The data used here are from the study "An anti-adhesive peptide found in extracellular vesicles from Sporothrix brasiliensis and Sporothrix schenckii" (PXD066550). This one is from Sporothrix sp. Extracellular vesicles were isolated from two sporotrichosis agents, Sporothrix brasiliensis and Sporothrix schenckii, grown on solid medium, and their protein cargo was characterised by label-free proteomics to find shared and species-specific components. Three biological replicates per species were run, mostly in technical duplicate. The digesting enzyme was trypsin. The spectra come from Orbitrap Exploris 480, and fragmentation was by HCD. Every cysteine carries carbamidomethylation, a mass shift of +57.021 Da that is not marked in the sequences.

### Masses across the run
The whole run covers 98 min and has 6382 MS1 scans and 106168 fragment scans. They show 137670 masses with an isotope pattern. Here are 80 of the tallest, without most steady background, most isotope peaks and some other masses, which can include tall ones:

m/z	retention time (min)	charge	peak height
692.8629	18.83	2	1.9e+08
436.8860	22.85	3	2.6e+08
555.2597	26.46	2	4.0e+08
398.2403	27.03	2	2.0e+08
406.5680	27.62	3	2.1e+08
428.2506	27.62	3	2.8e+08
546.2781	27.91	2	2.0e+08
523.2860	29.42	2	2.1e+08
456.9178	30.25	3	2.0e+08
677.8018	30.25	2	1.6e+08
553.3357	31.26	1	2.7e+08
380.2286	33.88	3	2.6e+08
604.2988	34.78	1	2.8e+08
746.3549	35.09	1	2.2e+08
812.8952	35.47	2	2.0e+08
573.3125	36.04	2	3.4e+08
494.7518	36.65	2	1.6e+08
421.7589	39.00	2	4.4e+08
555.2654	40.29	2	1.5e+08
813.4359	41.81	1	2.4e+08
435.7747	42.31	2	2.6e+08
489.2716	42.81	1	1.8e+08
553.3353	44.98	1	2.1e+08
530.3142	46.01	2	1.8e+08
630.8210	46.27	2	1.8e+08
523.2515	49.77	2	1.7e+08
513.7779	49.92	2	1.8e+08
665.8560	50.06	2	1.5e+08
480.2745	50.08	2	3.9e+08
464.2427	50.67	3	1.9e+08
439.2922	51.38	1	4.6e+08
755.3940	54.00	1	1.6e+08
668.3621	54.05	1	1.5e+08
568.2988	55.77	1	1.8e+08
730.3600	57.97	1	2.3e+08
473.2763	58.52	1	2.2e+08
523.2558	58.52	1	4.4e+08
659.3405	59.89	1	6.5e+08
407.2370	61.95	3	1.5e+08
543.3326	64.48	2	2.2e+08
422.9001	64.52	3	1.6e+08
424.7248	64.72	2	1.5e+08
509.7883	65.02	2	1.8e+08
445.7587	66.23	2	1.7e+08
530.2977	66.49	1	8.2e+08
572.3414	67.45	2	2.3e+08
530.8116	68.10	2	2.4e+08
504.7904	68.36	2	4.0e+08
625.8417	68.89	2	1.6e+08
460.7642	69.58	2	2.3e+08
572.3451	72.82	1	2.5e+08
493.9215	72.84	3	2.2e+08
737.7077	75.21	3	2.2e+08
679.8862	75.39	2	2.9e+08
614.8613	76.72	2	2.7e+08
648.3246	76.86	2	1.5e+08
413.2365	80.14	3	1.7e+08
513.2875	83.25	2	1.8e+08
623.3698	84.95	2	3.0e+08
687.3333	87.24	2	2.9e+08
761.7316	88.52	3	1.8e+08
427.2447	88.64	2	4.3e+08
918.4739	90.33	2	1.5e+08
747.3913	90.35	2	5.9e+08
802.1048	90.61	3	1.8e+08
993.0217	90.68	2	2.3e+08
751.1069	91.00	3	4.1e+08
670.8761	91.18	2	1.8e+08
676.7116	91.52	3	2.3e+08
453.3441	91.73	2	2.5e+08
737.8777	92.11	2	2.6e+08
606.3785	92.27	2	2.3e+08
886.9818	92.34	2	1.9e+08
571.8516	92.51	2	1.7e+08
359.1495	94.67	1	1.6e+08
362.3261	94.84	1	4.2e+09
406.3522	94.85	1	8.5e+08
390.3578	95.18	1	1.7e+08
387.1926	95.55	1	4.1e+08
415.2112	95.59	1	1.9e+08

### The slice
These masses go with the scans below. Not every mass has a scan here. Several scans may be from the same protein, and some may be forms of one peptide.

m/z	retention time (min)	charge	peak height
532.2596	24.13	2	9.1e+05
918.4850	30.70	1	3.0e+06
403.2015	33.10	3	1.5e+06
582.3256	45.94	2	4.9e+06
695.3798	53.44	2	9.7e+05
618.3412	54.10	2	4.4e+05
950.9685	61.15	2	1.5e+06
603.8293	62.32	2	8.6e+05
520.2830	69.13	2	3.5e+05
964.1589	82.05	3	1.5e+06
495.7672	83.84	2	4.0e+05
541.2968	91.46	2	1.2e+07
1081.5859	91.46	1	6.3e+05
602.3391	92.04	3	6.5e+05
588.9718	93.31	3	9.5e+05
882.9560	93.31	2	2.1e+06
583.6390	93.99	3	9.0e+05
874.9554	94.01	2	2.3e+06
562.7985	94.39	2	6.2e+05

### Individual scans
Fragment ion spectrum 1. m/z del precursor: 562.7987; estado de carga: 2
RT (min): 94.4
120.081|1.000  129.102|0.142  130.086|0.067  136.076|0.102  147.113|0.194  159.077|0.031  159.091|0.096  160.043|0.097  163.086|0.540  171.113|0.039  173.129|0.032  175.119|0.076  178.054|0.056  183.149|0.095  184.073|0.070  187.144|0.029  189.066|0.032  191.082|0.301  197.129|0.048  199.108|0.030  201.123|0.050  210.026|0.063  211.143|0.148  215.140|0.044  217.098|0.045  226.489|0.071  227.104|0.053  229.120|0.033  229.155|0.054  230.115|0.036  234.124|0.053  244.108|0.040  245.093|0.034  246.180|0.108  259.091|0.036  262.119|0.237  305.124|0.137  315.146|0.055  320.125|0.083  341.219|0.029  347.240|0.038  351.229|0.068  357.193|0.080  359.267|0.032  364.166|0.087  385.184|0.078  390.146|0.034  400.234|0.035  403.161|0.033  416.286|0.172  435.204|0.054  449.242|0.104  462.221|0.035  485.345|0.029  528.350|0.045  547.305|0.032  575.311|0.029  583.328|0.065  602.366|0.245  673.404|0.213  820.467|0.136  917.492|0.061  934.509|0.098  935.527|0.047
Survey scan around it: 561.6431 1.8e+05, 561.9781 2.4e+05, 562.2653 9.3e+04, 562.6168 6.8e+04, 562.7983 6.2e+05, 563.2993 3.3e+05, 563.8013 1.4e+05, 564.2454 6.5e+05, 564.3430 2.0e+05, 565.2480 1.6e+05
Interpretation: [Carbamyl]-FNFAWGLVK, 0.85
Explained peaks:
- imm F, 120.081
- y1-H2O, 129.102
- y1-NH3, 130.086
- y1, 147.113
- imm W, 159.091
- a1, 163.086
- internal GL, 171.113
- b1, 191.082
- y2-NH3, 229.155
- internal NF-CO, 234.124
- internal WG, 244.108
- y2, 246.180
- internal NF, 262.119
- b2, 305.124
- internal AWG, 315.146
- internal WGL, 357.193
- y3, 359.267
- y4, 416.286
- y5, 602.366
- y6, 673.404
- y7, 820.467
- y8-NH3, 917.492
- y8, 934.509

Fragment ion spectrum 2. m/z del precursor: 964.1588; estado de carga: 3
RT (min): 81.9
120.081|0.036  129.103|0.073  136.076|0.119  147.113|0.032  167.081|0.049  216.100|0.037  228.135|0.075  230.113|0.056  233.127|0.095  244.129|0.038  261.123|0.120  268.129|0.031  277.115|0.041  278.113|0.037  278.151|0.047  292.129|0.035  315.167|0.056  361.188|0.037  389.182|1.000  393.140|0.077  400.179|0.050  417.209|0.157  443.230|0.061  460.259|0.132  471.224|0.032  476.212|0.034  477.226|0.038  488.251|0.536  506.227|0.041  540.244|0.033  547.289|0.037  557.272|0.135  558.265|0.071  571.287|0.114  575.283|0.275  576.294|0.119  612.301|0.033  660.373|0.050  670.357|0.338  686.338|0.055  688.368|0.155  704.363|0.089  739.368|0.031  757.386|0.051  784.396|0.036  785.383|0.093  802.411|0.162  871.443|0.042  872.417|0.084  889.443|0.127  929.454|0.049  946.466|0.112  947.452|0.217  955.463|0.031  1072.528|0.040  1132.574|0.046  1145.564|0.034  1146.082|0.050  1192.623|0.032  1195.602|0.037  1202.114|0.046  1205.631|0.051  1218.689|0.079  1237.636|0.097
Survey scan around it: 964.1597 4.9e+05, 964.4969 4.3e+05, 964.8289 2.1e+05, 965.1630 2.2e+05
Interpretation: YNDLLLEKEPTNQQASNLNTLIDDK with an M+1 precursor, 0.50
Explained peaks:
- y1-H2O, 129.103
- imm Y, 136.076
- y1, 147.113
- y2-H2O, 244.129
- b2, 278.113
- b3, 393.140
- b4, 506.227
- y10, 1132.574
- y21++, 1192.623

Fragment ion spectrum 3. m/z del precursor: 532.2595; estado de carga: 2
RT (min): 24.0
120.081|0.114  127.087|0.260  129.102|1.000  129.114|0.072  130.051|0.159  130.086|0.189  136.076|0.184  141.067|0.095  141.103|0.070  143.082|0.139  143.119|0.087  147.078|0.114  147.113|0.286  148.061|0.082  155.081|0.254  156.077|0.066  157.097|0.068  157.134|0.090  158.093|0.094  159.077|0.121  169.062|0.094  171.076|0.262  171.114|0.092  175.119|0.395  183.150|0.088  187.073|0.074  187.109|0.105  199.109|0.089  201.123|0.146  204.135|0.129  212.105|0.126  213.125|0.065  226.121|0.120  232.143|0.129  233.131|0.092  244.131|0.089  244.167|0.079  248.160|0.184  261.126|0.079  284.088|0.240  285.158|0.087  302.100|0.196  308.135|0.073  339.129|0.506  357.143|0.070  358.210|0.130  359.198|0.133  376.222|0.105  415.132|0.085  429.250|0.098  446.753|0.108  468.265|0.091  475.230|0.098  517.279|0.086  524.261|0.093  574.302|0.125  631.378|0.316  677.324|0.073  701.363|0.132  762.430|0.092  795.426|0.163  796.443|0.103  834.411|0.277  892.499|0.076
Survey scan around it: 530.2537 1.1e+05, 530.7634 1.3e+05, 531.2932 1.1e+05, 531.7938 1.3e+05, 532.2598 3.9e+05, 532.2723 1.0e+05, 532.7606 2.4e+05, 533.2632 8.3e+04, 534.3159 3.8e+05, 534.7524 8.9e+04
Interpretation: EGDMVGVQTK, 0.99
Explained peaks:
- y1-H2O, 129.102
- y1-NH3, 130.086
- y1, 147.113
- a2, 159.077
- b2-H2O, 169.062
- b2, 187.073
- y2, 248.160
- b3-H2O, 284.088
- internal GVQ, 285.158
- b3, 302.100
- y3-H2O, 358.210
- y3-NH3, 359.198
- y3, 376.222
- b4-H2O, 415.132
- y6, 631.378
- y7, 762.430

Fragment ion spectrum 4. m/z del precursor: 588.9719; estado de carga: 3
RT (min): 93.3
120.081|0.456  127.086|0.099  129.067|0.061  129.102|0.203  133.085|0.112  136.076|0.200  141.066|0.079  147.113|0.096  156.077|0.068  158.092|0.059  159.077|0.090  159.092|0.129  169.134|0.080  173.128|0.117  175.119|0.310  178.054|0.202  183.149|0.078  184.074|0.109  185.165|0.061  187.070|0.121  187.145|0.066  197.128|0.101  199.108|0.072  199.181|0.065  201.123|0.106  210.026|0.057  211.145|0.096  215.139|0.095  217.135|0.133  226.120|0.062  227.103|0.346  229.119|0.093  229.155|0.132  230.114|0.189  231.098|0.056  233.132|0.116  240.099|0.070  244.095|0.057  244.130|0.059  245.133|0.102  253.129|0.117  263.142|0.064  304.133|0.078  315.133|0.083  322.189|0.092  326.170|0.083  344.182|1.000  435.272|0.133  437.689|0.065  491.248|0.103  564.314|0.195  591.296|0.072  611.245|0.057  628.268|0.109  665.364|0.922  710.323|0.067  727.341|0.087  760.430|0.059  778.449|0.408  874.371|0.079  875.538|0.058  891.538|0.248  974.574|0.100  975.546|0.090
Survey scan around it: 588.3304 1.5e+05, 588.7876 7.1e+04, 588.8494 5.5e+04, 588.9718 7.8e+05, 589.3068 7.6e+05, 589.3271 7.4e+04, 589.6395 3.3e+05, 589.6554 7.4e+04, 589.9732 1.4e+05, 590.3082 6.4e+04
Interpretation: ADQQQGVM[Oxidation]LLTEIFR, 0.99
Explained peaks:
- imm F, 120.081
- y1-NH3, 158.092
- a2, 159.077
- y1, 175.119
- b2, 187.070
- internal GVM[Oxidation], 304.133
- b3, 315.133
- y2, 322.189
- internal LTE-H2O, 326.170
- internal LTE, 344.182
- y3, 435.272
- internal TEIF, 491.248
- y4, 564.314
- b6-NH3, 611.245
- b6, 628.268
- y5, 665.364
- b7-NH3, 710.323
- b7, 727.341
- y6-H2O, 760.430
- y6, 778.449
- b8, 874.371
- y7, 891.538
- y8-CH4SO, 974.574

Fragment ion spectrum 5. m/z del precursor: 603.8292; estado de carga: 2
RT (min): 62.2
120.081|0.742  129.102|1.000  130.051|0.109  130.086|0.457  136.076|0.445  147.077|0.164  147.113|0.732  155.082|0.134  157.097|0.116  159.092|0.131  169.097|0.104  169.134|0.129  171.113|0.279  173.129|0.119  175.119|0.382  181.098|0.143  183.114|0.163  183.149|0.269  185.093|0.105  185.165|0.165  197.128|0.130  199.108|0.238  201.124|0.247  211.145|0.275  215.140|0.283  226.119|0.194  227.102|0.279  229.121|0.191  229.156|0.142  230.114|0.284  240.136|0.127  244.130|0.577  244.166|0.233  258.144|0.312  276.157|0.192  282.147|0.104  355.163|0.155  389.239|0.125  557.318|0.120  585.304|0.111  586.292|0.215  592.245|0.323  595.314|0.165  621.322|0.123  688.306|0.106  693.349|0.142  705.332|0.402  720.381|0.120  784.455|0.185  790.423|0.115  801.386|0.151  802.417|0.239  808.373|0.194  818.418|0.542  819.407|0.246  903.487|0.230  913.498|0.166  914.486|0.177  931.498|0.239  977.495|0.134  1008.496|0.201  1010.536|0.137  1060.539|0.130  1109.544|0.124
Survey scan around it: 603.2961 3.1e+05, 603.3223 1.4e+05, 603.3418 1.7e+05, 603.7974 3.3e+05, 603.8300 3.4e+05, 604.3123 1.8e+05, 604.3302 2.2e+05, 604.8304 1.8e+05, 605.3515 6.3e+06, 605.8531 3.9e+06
Interpretation: [Carbamyl]-RYNDLLLEK, 0.65
Explained peaks:
- y1-H2O, 129.102
- y1-NH3, 130.086
- imm Y, 136.076
- y1, 147.113
- y2-H2O, 258.144
- y2, 276.157
- y3, 389.239
- b4, 592.245
- prec-NH3++, 595.314
- b5-NH3, 688.306
- b5, 705.332
- a6, 790.423
- b6-NH3, 801.386
- b6, 818.418
- b7-H2O, 913.498
- b7-NH3, 914.486
- b7, 931.498
- b8, 1060.539

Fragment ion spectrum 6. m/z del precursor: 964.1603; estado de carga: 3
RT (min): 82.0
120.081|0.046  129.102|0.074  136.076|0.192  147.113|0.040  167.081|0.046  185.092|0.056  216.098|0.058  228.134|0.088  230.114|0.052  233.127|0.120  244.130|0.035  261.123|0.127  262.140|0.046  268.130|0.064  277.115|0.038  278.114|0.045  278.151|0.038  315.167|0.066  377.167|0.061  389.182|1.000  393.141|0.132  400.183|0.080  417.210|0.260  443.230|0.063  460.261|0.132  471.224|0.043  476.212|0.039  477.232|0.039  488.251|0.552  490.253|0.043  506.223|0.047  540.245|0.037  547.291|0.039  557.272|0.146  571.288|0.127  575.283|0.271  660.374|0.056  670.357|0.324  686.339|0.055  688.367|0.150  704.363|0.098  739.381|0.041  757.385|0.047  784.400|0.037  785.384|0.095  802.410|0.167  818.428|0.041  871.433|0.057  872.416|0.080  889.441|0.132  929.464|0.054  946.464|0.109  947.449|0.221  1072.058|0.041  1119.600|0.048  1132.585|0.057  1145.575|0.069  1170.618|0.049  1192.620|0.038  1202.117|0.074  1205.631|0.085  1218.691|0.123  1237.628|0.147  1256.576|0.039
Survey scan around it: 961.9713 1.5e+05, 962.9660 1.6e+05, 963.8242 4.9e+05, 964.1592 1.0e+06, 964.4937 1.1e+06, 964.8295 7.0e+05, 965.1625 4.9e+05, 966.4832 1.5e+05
Interpretation: YNDLLLEKEPTNQQASNLNTLIDDK with an M+1 precursor, 0.90
Explained peaks:
- y1-H2O, 129.102
- imm Y, 136.076
- y1, 147.113
- y2-H2O, 244.130
- y2, 262.140
- b2, 278.114
- y3, 377.167
- b3, 393.141
- y4, 490.253
- b4, 506.223
- y7, 818.428
- y10, 1132.585
- y21++, 1192.620

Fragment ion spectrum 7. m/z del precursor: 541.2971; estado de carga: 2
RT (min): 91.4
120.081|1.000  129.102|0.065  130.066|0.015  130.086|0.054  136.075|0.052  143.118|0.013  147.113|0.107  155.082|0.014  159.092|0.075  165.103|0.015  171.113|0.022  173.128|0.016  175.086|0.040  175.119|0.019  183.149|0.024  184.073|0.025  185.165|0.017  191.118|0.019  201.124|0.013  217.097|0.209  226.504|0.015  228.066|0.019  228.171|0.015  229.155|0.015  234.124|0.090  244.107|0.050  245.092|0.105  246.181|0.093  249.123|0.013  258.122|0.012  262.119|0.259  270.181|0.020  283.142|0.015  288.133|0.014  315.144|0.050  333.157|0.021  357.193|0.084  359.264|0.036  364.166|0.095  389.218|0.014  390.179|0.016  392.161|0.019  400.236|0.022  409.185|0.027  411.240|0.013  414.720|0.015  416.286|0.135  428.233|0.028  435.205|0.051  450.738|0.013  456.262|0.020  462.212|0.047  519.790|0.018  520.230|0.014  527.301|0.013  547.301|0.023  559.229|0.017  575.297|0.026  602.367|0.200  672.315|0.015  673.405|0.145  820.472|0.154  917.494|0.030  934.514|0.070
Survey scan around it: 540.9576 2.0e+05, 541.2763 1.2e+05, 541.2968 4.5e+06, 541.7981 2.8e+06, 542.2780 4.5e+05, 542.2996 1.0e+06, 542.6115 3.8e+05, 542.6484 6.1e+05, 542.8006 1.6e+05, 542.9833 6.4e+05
Relative to scan 1, this peptide measures about 43.00 Da lighter. Recurring here: scan 1's y1, y2, y3, y4, y5, y6, y7 and y8. Moved by the same mass: scan 1's b2 to 262.119.
Interpretation: FNFAWGLVK, 0.99
Explained peaks:
- imm F, 120.081
- y1-H2O, 129.102
- y1-NH3, 130.086
- internal GL-CO, 143.118
- y1, 147.113
- imm W, 159.092
- internal GL, 171.113
- y2-H2O, 228.171
- y2-NH3, 229.155
- a2, 234.124
- b2-H2O, 244.107
- b2-NH3, 245.092
- y2, 246.181
- internal AW, 258.122
- b2, 262.119
- internal GLV, 270.181
- internal AWG, 315.144
- internal NFA, 333.157
- internal WGL, 357.193
- y3, 359.264
- b3-NH3, 392.161
- b3, 409.185
- y4, 416.286
- internal WGLV, 456.262
- b4-H2O, 462.212
- y5, 602.367
- y6, 673.405
- y7, 820.472
- y8-NH3, 917.494
- y8, 934.514

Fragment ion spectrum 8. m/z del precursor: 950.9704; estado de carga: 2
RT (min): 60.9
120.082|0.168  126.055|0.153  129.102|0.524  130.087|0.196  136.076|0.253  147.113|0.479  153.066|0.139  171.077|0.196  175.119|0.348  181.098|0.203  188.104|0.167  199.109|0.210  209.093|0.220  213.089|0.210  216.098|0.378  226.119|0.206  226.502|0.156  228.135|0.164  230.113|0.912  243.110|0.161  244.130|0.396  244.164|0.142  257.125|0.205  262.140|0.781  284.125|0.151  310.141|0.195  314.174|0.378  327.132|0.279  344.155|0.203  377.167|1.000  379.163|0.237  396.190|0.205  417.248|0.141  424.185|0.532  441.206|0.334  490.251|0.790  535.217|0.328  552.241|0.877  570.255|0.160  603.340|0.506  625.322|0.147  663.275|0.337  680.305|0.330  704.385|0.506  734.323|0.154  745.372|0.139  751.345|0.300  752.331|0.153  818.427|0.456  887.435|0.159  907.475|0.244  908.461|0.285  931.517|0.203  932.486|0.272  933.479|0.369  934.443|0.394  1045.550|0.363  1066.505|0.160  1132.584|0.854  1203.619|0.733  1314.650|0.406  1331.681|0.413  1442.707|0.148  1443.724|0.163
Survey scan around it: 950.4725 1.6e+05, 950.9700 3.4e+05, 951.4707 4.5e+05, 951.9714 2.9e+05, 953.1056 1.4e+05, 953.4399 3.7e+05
Interpretation: EPTNQQASNLNTLIDDK, 0.99
Explained peaks:
- y1-H2O, 129.102
- y1-NH3, 130.087
- y1, 147.113
- internal TN-CO, 188.104
- a2, 199.109
- b2-H2O, 209.093
- internal TN, 216.098
- internal NL, 228.135
- internal NQ, 243.110
- y2-H2O, 244.130
- internal QQ, 257.125
- y2, 262.140
- b3-H2O, 310.141
- internal TNQ, 344.155
- y3, 377.167
- b4-H2O, 424.185
- internal PTNQ, 441.206
- y4, 490.251
- b5-H2O, 552.241
- b5, 570.255
- y5, 603.340
- b6-H2O, 680.305
- y6, 704.385
- b7-H2O, 751.345
- b7-NH3, 752.331
- y7, 818.427
- y8, 931.517
- y9, 1045.550
- y10, 1132.584
- y11, 1203.619
- y12-NH3, 1314.650
- y12, 1331.681
- y13-NH3, 1442.707

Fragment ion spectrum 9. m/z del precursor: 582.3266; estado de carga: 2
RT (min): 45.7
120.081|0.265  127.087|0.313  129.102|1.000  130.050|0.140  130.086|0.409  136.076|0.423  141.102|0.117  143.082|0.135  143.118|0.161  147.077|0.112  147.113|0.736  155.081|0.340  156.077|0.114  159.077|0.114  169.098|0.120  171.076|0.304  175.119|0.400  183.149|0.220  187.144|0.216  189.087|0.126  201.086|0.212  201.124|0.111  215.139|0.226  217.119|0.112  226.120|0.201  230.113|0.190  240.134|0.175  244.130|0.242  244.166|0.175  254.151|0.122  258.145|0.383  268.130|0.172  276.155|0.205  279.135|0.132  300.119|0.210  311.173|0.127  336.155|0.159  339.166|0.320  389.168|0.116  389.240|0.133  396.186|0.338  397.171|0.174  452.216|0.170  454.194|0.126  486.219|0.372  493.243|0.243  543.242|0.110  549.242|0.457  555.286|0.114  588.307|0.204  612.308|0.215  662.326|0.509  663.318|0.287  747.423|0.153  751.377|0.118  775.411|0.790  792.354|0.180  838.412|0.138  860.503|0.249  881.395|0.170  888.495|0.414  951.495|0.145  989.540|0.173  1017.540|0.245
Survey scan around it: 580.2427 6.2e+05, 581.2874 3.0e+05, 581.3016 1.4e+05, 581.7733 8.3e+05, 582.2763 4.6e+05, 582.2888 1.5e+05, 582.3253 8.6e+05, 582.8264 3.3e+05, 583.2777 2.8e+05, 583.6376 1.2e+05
Interpretation: RYNDLLLEK, 0.99
Explained peaks:
- y1-H2O, 129.102
- y1-NH3, 130.086
- imm Y, 136.076
- y1, 147.113
- y2-H2O, 258.145
- y2, 276.155
- y3, 389.240
- b4, 549.242
- b5, 662.326
- b6, 775.411
- a7, 860.503
- b7, 888.495
- y8-H2O, 989.540
- b8, 1017.540

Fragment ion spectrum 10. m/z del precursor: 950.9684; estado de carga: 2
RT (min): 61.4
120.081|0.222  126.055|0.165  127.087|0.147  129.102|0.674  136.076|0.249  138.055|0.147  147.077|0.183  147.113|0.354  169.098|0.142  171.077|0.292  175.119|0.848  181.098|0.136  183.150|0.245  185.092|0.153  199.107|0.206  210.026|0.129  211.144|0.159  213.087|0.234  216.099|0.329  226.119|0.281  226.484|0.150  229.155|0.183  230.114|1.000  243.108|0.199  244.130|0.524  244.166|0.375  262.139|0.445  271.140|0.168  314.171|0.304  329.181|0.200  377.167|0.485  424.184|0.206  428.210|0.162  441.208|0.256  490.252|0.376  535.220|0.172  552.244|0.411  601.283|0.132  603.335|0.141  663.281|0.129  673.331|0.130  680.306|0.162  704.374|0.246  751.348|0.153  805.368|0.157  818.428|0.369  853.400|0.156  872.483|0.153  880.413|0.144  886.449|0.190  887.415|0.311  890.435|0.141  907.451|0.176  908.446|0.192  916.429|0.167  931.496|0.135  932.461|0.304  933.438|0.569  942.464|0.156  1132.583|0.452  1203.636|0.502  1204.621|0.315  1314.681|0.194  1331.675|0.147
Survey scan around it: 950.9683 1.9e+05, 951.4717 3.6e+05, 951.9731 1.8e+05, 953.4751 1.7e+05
Same precursor as scan 8. Shared peaks include that scan's y3, y4, y5, y6, y7, y10, y11 and y12.
Interpretation: EPTNQQASNLNTLIDDK, 0.99
Explained peaks:
- y1-H2O, 129.102
- y1, 147.113
- a2, 199.107
- y2-H2O, 244.130
- y2, 262.139
- internal LNT, 329.181
- y3, 377.167
- b4-H2O, 424.184
- internal PTNQ, 441.208
- y4, 490.252
- b5-H2O, 552.244
- y5, 603.335
- b6-H2O, 680.306
- y6, 704.374
- b7-H2O, 751.348
- y7, 818.428
- y16++, 886.449
- prec-NH3++, 942.464
- y10, 1132.583
- y11, 1203.636
- y12, 1331.675

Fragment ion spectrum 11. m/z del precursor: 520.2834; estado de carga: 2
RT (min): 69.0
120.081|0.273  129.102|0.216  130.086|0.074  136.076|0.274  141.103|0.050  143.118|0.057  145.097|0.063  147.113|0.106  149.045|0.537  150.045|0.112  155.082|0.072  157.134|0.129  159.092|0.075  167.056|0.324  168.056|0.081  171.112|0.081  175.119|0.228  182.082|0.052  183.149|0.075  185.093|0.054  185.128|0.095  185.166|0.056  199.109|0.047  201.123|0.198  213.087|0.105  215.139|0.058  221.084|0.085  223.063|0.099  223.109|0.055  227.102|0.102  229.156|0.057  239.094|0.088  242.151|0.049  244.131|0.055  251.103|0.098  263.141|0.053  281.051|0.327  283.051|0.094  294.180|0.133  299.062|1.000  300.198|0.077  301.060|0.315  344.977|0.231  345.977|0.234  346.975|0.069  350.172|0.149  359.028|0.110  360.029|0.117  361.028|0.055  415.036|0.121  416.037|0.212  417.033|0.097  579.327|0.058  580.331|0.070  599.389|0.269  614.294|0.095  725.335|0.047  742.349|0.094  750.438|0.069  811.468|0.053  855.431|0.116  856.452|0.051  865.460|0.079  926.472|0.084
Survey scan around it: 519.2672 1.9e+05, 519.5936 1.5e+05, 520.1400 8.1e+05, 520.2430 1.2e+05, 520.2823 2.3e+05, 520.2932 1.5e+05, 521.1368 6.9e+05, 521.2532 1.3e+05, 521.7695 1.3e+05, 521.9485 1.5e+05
Interpretation: LALQEFYR, 0.99
Explained peaks:
- imm F, 120.081
- imm Y, 136.076
- a2, 157.134
- y1, 175.119
- b2, 185.128
- y4, 614.294
- y5-NH3, 725.335
- y5, 742.349
- y6, 855.431
- y7, 926.472

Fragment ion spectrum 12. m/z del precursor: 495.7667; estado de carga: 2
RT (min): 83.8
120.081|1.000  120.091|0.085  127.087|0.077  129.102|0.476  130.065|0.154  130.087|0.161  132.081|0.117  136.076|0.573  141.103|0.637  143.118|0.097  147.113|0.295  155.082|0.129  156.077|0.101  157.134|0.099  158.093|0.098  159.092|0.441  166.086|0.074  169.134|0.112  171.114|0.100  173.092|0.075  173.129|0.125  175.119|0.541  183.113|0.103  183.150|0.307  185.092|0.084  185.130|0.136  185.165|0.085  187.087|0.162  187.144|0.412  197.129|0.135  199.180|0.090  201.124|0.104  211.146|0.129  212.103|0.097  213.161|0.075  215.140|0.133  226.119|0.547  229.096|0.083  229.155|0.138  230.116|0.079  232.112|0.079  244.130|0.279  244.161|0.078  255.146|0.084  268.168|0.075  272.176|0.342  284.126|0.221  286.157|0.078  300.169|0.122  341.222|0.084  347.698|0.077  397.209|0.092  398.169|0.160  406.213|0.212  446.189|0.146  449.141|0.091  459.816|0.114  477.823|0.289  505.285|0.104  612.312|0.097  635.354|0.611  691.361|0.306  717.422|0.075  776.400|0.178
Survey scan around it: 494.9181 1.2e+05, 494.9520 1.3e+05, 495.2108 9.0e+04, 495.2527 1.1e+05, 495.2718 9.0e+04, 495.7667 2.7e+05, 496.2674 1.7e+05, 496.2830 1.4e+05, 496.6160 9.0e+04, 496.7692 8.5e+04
Interpretation: LWWVCVK, 0.90
Explained peaks:
- y1-H2O, 129.102
- y1-NH3, 130.087
- y1, 147.113
- imm W, 159.092
- y2-NH3, 229.155
- a2, 272.176
- b2, 300.169
- y3, 406.213
- y4, 505.285
- y5, 691.361

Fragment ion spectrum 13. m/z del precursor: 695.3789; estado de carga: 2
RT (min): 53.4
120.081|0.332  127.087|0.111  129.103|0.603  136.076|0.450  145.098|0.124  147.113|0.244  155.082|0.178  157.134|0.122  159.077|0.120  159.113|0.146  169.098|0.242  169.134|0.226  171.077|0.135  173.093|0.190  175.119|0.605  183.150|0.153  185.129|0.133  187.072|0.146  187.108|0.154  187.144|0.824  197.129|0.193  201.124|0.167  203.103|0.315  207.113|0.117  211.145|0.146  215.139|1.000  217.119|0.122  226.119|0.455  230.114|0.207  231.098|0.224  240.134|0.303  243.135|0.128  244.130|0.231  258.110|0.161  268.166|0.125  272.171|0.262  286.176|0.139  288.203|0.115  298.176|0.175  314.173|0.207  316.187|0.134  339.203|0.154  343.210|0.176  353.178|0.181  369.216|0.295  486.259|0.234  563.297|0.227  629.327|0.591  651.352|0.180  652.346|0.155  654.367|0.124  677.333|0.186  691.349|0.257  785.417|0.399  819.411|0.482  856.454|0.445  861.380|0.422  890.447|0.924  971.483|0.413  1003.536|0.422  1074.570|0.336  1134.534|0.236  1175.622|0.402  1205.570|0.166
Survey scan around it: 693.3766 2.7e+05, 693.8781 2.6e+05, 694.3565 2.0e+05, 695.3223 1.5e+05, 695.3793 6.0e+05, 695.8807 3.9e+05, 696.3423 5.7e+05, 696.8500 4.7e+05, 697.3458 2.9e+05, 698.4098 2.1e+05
Interpretation: TLTALAQQGYAPR, 0.99
Explained peaks:
- imm Y, 136.076
- internal TA-CO, 145.098
- internal TA-H2O, 155.082
- internal AL-CO, 157.134
- internal AP, 169.098
- internal TA, 173.093
- y1, 175.119
- internal AL, 185.129
- a2, 187.144
- b2-H2O, 197.129
- b2, 215.139
- internal LTA-H2O, 268.166
- y2, 272.171
- internal LTA, 286.176
- b3-H2O, 298.176
- b3, 316.187
- y3, 343.210
- b4-H2O, 369.216
- y5, 563.297
- y6, 691.349
- y7, 819.411
- y8, 890.447
- y9, 1003.536
- y10, 1074.570
- y11, 1175.622

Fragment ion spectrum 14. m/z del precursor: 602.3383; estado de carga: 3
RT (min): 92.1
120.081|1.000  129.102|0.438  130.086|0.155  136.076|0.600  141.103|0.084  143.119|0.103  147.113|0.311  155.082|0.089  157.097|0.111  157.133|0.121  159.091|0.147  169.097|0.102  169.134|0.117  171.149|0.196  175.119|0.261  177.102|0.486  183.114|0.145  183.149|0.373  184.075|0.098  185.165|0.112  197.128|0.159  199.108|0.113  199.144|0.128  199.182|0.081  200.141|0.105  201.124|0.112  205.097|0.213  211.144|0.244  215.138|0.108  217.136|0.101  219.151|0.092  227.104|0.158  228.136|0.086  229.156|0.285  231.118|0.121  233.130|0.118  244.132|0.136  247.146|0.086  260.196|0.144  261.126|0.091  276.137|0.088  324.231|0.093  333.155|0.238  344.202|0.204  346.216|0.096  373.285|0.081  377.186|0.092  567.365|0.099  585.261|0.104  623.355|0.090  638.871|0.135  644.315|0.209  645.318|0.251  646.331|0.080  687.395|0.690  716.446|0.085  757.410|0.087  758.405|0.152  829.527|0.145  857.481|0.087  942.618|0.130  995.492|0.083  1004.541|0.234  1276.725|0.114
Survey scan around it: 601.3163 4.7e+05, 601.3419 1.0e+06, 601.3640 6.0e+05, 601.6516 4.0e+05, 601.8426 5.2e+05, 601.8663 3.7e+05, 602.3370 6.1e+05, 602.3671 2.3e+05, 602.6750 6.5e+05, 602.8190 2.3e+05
Interpretation: GFQVPPAELEGILLGHK, 0.90
Explained peaks:
- imm F, 120.081
- y1-H2O, 129.102
- y1-NH3, 130.086
- y1, 147.113
- a2, 177.102
- b2, 205.097
- b3, 333.155
- y5, 567.365
- y12++, 638.871
- y13++, 687.395
- y12, 1276.725

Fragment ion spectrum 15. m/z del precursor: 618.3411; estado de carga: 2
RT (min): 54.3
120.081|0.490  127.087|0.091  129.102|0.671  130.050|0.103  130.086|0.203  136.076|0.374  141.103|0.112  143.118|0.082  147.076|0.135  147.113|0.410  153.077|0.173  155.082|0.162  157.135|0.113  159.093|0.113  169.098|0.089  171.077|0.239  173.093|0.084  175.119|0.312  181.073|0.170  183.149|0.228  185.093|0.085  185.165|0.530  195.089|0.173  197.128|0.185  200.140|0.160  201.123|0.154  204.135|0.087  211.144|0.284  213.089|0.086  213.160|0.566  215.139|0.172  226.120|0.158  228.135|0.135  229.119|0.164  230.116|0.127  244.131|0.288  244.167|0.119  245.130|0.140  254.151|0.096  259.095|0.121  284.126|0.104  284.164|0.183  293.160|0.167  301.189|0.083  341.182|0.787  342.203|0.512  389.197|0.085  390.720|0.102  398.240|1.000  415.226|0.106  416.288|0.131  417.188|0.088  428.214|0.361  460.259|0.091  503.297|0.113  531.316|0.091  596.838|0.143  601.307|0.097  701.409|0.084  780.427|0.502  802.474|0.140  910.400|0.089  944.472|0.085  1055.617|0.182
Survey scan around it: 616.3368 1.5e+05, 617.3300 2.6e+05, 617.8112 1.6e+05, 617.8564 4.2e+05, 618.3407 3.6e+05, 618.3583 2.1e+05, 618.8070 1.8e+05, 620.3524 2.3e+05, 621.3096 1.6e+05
Interpretation: unidentified

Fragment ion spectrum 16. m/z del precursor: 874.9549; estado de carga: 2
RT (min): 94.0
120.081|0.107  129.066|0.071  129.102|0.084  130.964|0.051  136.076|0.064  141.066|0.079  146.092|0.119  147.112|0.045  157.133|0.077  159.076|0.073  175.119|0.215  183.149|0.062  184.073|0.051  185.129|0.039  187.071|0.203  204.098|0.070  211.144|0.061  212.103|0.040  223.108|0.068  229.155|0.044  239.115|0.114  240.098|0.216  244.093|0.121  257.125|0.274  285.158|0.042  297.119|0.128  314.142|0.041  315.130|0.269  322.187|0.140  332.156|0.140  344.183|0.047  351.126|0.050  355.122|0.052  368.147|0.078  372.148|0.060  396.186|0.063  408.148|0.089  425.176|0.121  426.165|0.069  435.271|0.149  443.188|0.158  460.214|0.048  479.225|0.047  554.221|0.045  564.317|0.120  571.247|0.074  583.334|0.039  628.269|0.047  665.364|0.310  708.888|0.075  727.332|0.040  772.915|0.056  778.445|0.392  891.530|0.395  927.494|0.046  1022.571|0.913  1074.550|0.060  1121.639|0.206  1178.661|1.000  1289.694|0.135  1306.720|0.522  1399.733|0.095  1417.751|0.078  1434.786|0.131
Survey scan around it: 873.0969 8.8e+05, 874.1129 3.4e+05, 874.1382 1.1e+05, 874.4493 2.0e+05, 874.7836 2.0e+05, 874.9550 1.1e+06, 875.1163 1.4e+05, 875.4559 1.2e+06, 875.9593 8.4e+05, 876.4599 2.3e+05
Compared with scan 4, this peptide measures about 16.00 Da lighter. The peaks in common include scan 4's b7, y1, y2, y3, y4, y5, y6 and y7.
Interpretation: ADQQQGVMLLTEIFR, 0.99
Explained peaks:
- imm F, 120.081
- a2, 159.076
- y1, 175.119
- b2, 187.071
- internal DQ, 244.093
- internal QQ, 257.125
- internal QGV, 285.158
- b3-H2O, 297.119
- b3, 315.130
- y2, 322.187
- internal LTE, 344.183
- b4-H2O, 425.176
- b4-NH3, 426.165
- y3, 435.271
- b4, 443.188
- b5-NH3, 554.221
- y4, 564.317
- b5, 571.247
- b6, 628.269
- y5, 665.364
- y12-H2O++, 708.888
- b7, 727.332
- y13-H2O++, 772.915
- y6, 778.445
- y7, 891.530
- y8, 1022.571
- y9, 1121.639
- y10, 1178.661
- y11-NH3, 1289.694
- y11, 1306.720
- y12-NH3, 1417.751
- y12, 1434.786

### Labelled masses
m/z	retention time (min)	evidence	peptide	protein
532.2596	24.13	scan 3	EGDMVGVQTK	FIS1
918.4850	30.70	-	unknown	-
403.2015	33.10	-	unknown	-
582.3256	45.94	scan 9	RYNDLLLEK	FIS1
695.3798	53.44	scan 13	TLTALAQQGYAPR	INDA1
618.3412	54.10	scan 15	unknown	-
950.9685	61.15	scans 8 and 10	EPTNQQASNLNTLIDDK	FIS1
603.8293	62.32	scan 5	[Carbamyl]-RYNDLLLEK (uncertain)	FIS1, if the peptide is right
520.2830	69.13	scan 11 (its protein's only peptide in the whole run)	LALQEFYR	SYG1 (rests on one peptide)
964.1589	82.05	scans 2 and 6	YNDLLLEKEPTNQQASNLNTLIDDK with an M+1 precursor	FIS1
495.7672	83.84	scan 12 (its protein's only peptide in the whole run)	LWWVCVK	MRPL4 (rests on one peptide)
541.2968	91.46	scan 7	FNFAWGLVK	FIS1
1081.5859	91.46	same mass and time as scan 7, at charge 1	FNFAWGLVK	FIS1
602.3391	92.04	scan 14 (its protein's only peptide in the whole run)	GFQVPPAELEGILLGHK	4-coumarate-CoA ligase (A0ABP0DHD7) (rests on one peptide)
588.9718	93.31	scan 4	ADQQQGVM[Oxidation]LLTEIFR	FIS1
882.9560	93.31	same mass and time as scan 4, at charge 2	ADQQQGVM[Oxidation]LLTEIFR	FIS1
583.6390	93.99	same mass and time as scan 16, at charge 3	ADQQQGVMLLTEIFR	FIS1
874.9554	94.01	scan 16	ADQQQGVMLLTEIFR	FIS1
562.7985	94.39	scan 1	[Carbamyl]-FNFAWGLVK	FIS1

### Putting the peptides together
- Scans 1, 3, 4, 6, 7, 8, 9, 10 and 16: 6 peptides of Mitochondrial fission 1 protein (FIS1, A0ABP0BFU2, Sporothrix eucalyptigena). These scans cover residues 30-48, 53-67 and 95-120 of its 154 residues. Scans 2 and 5 may belong here too.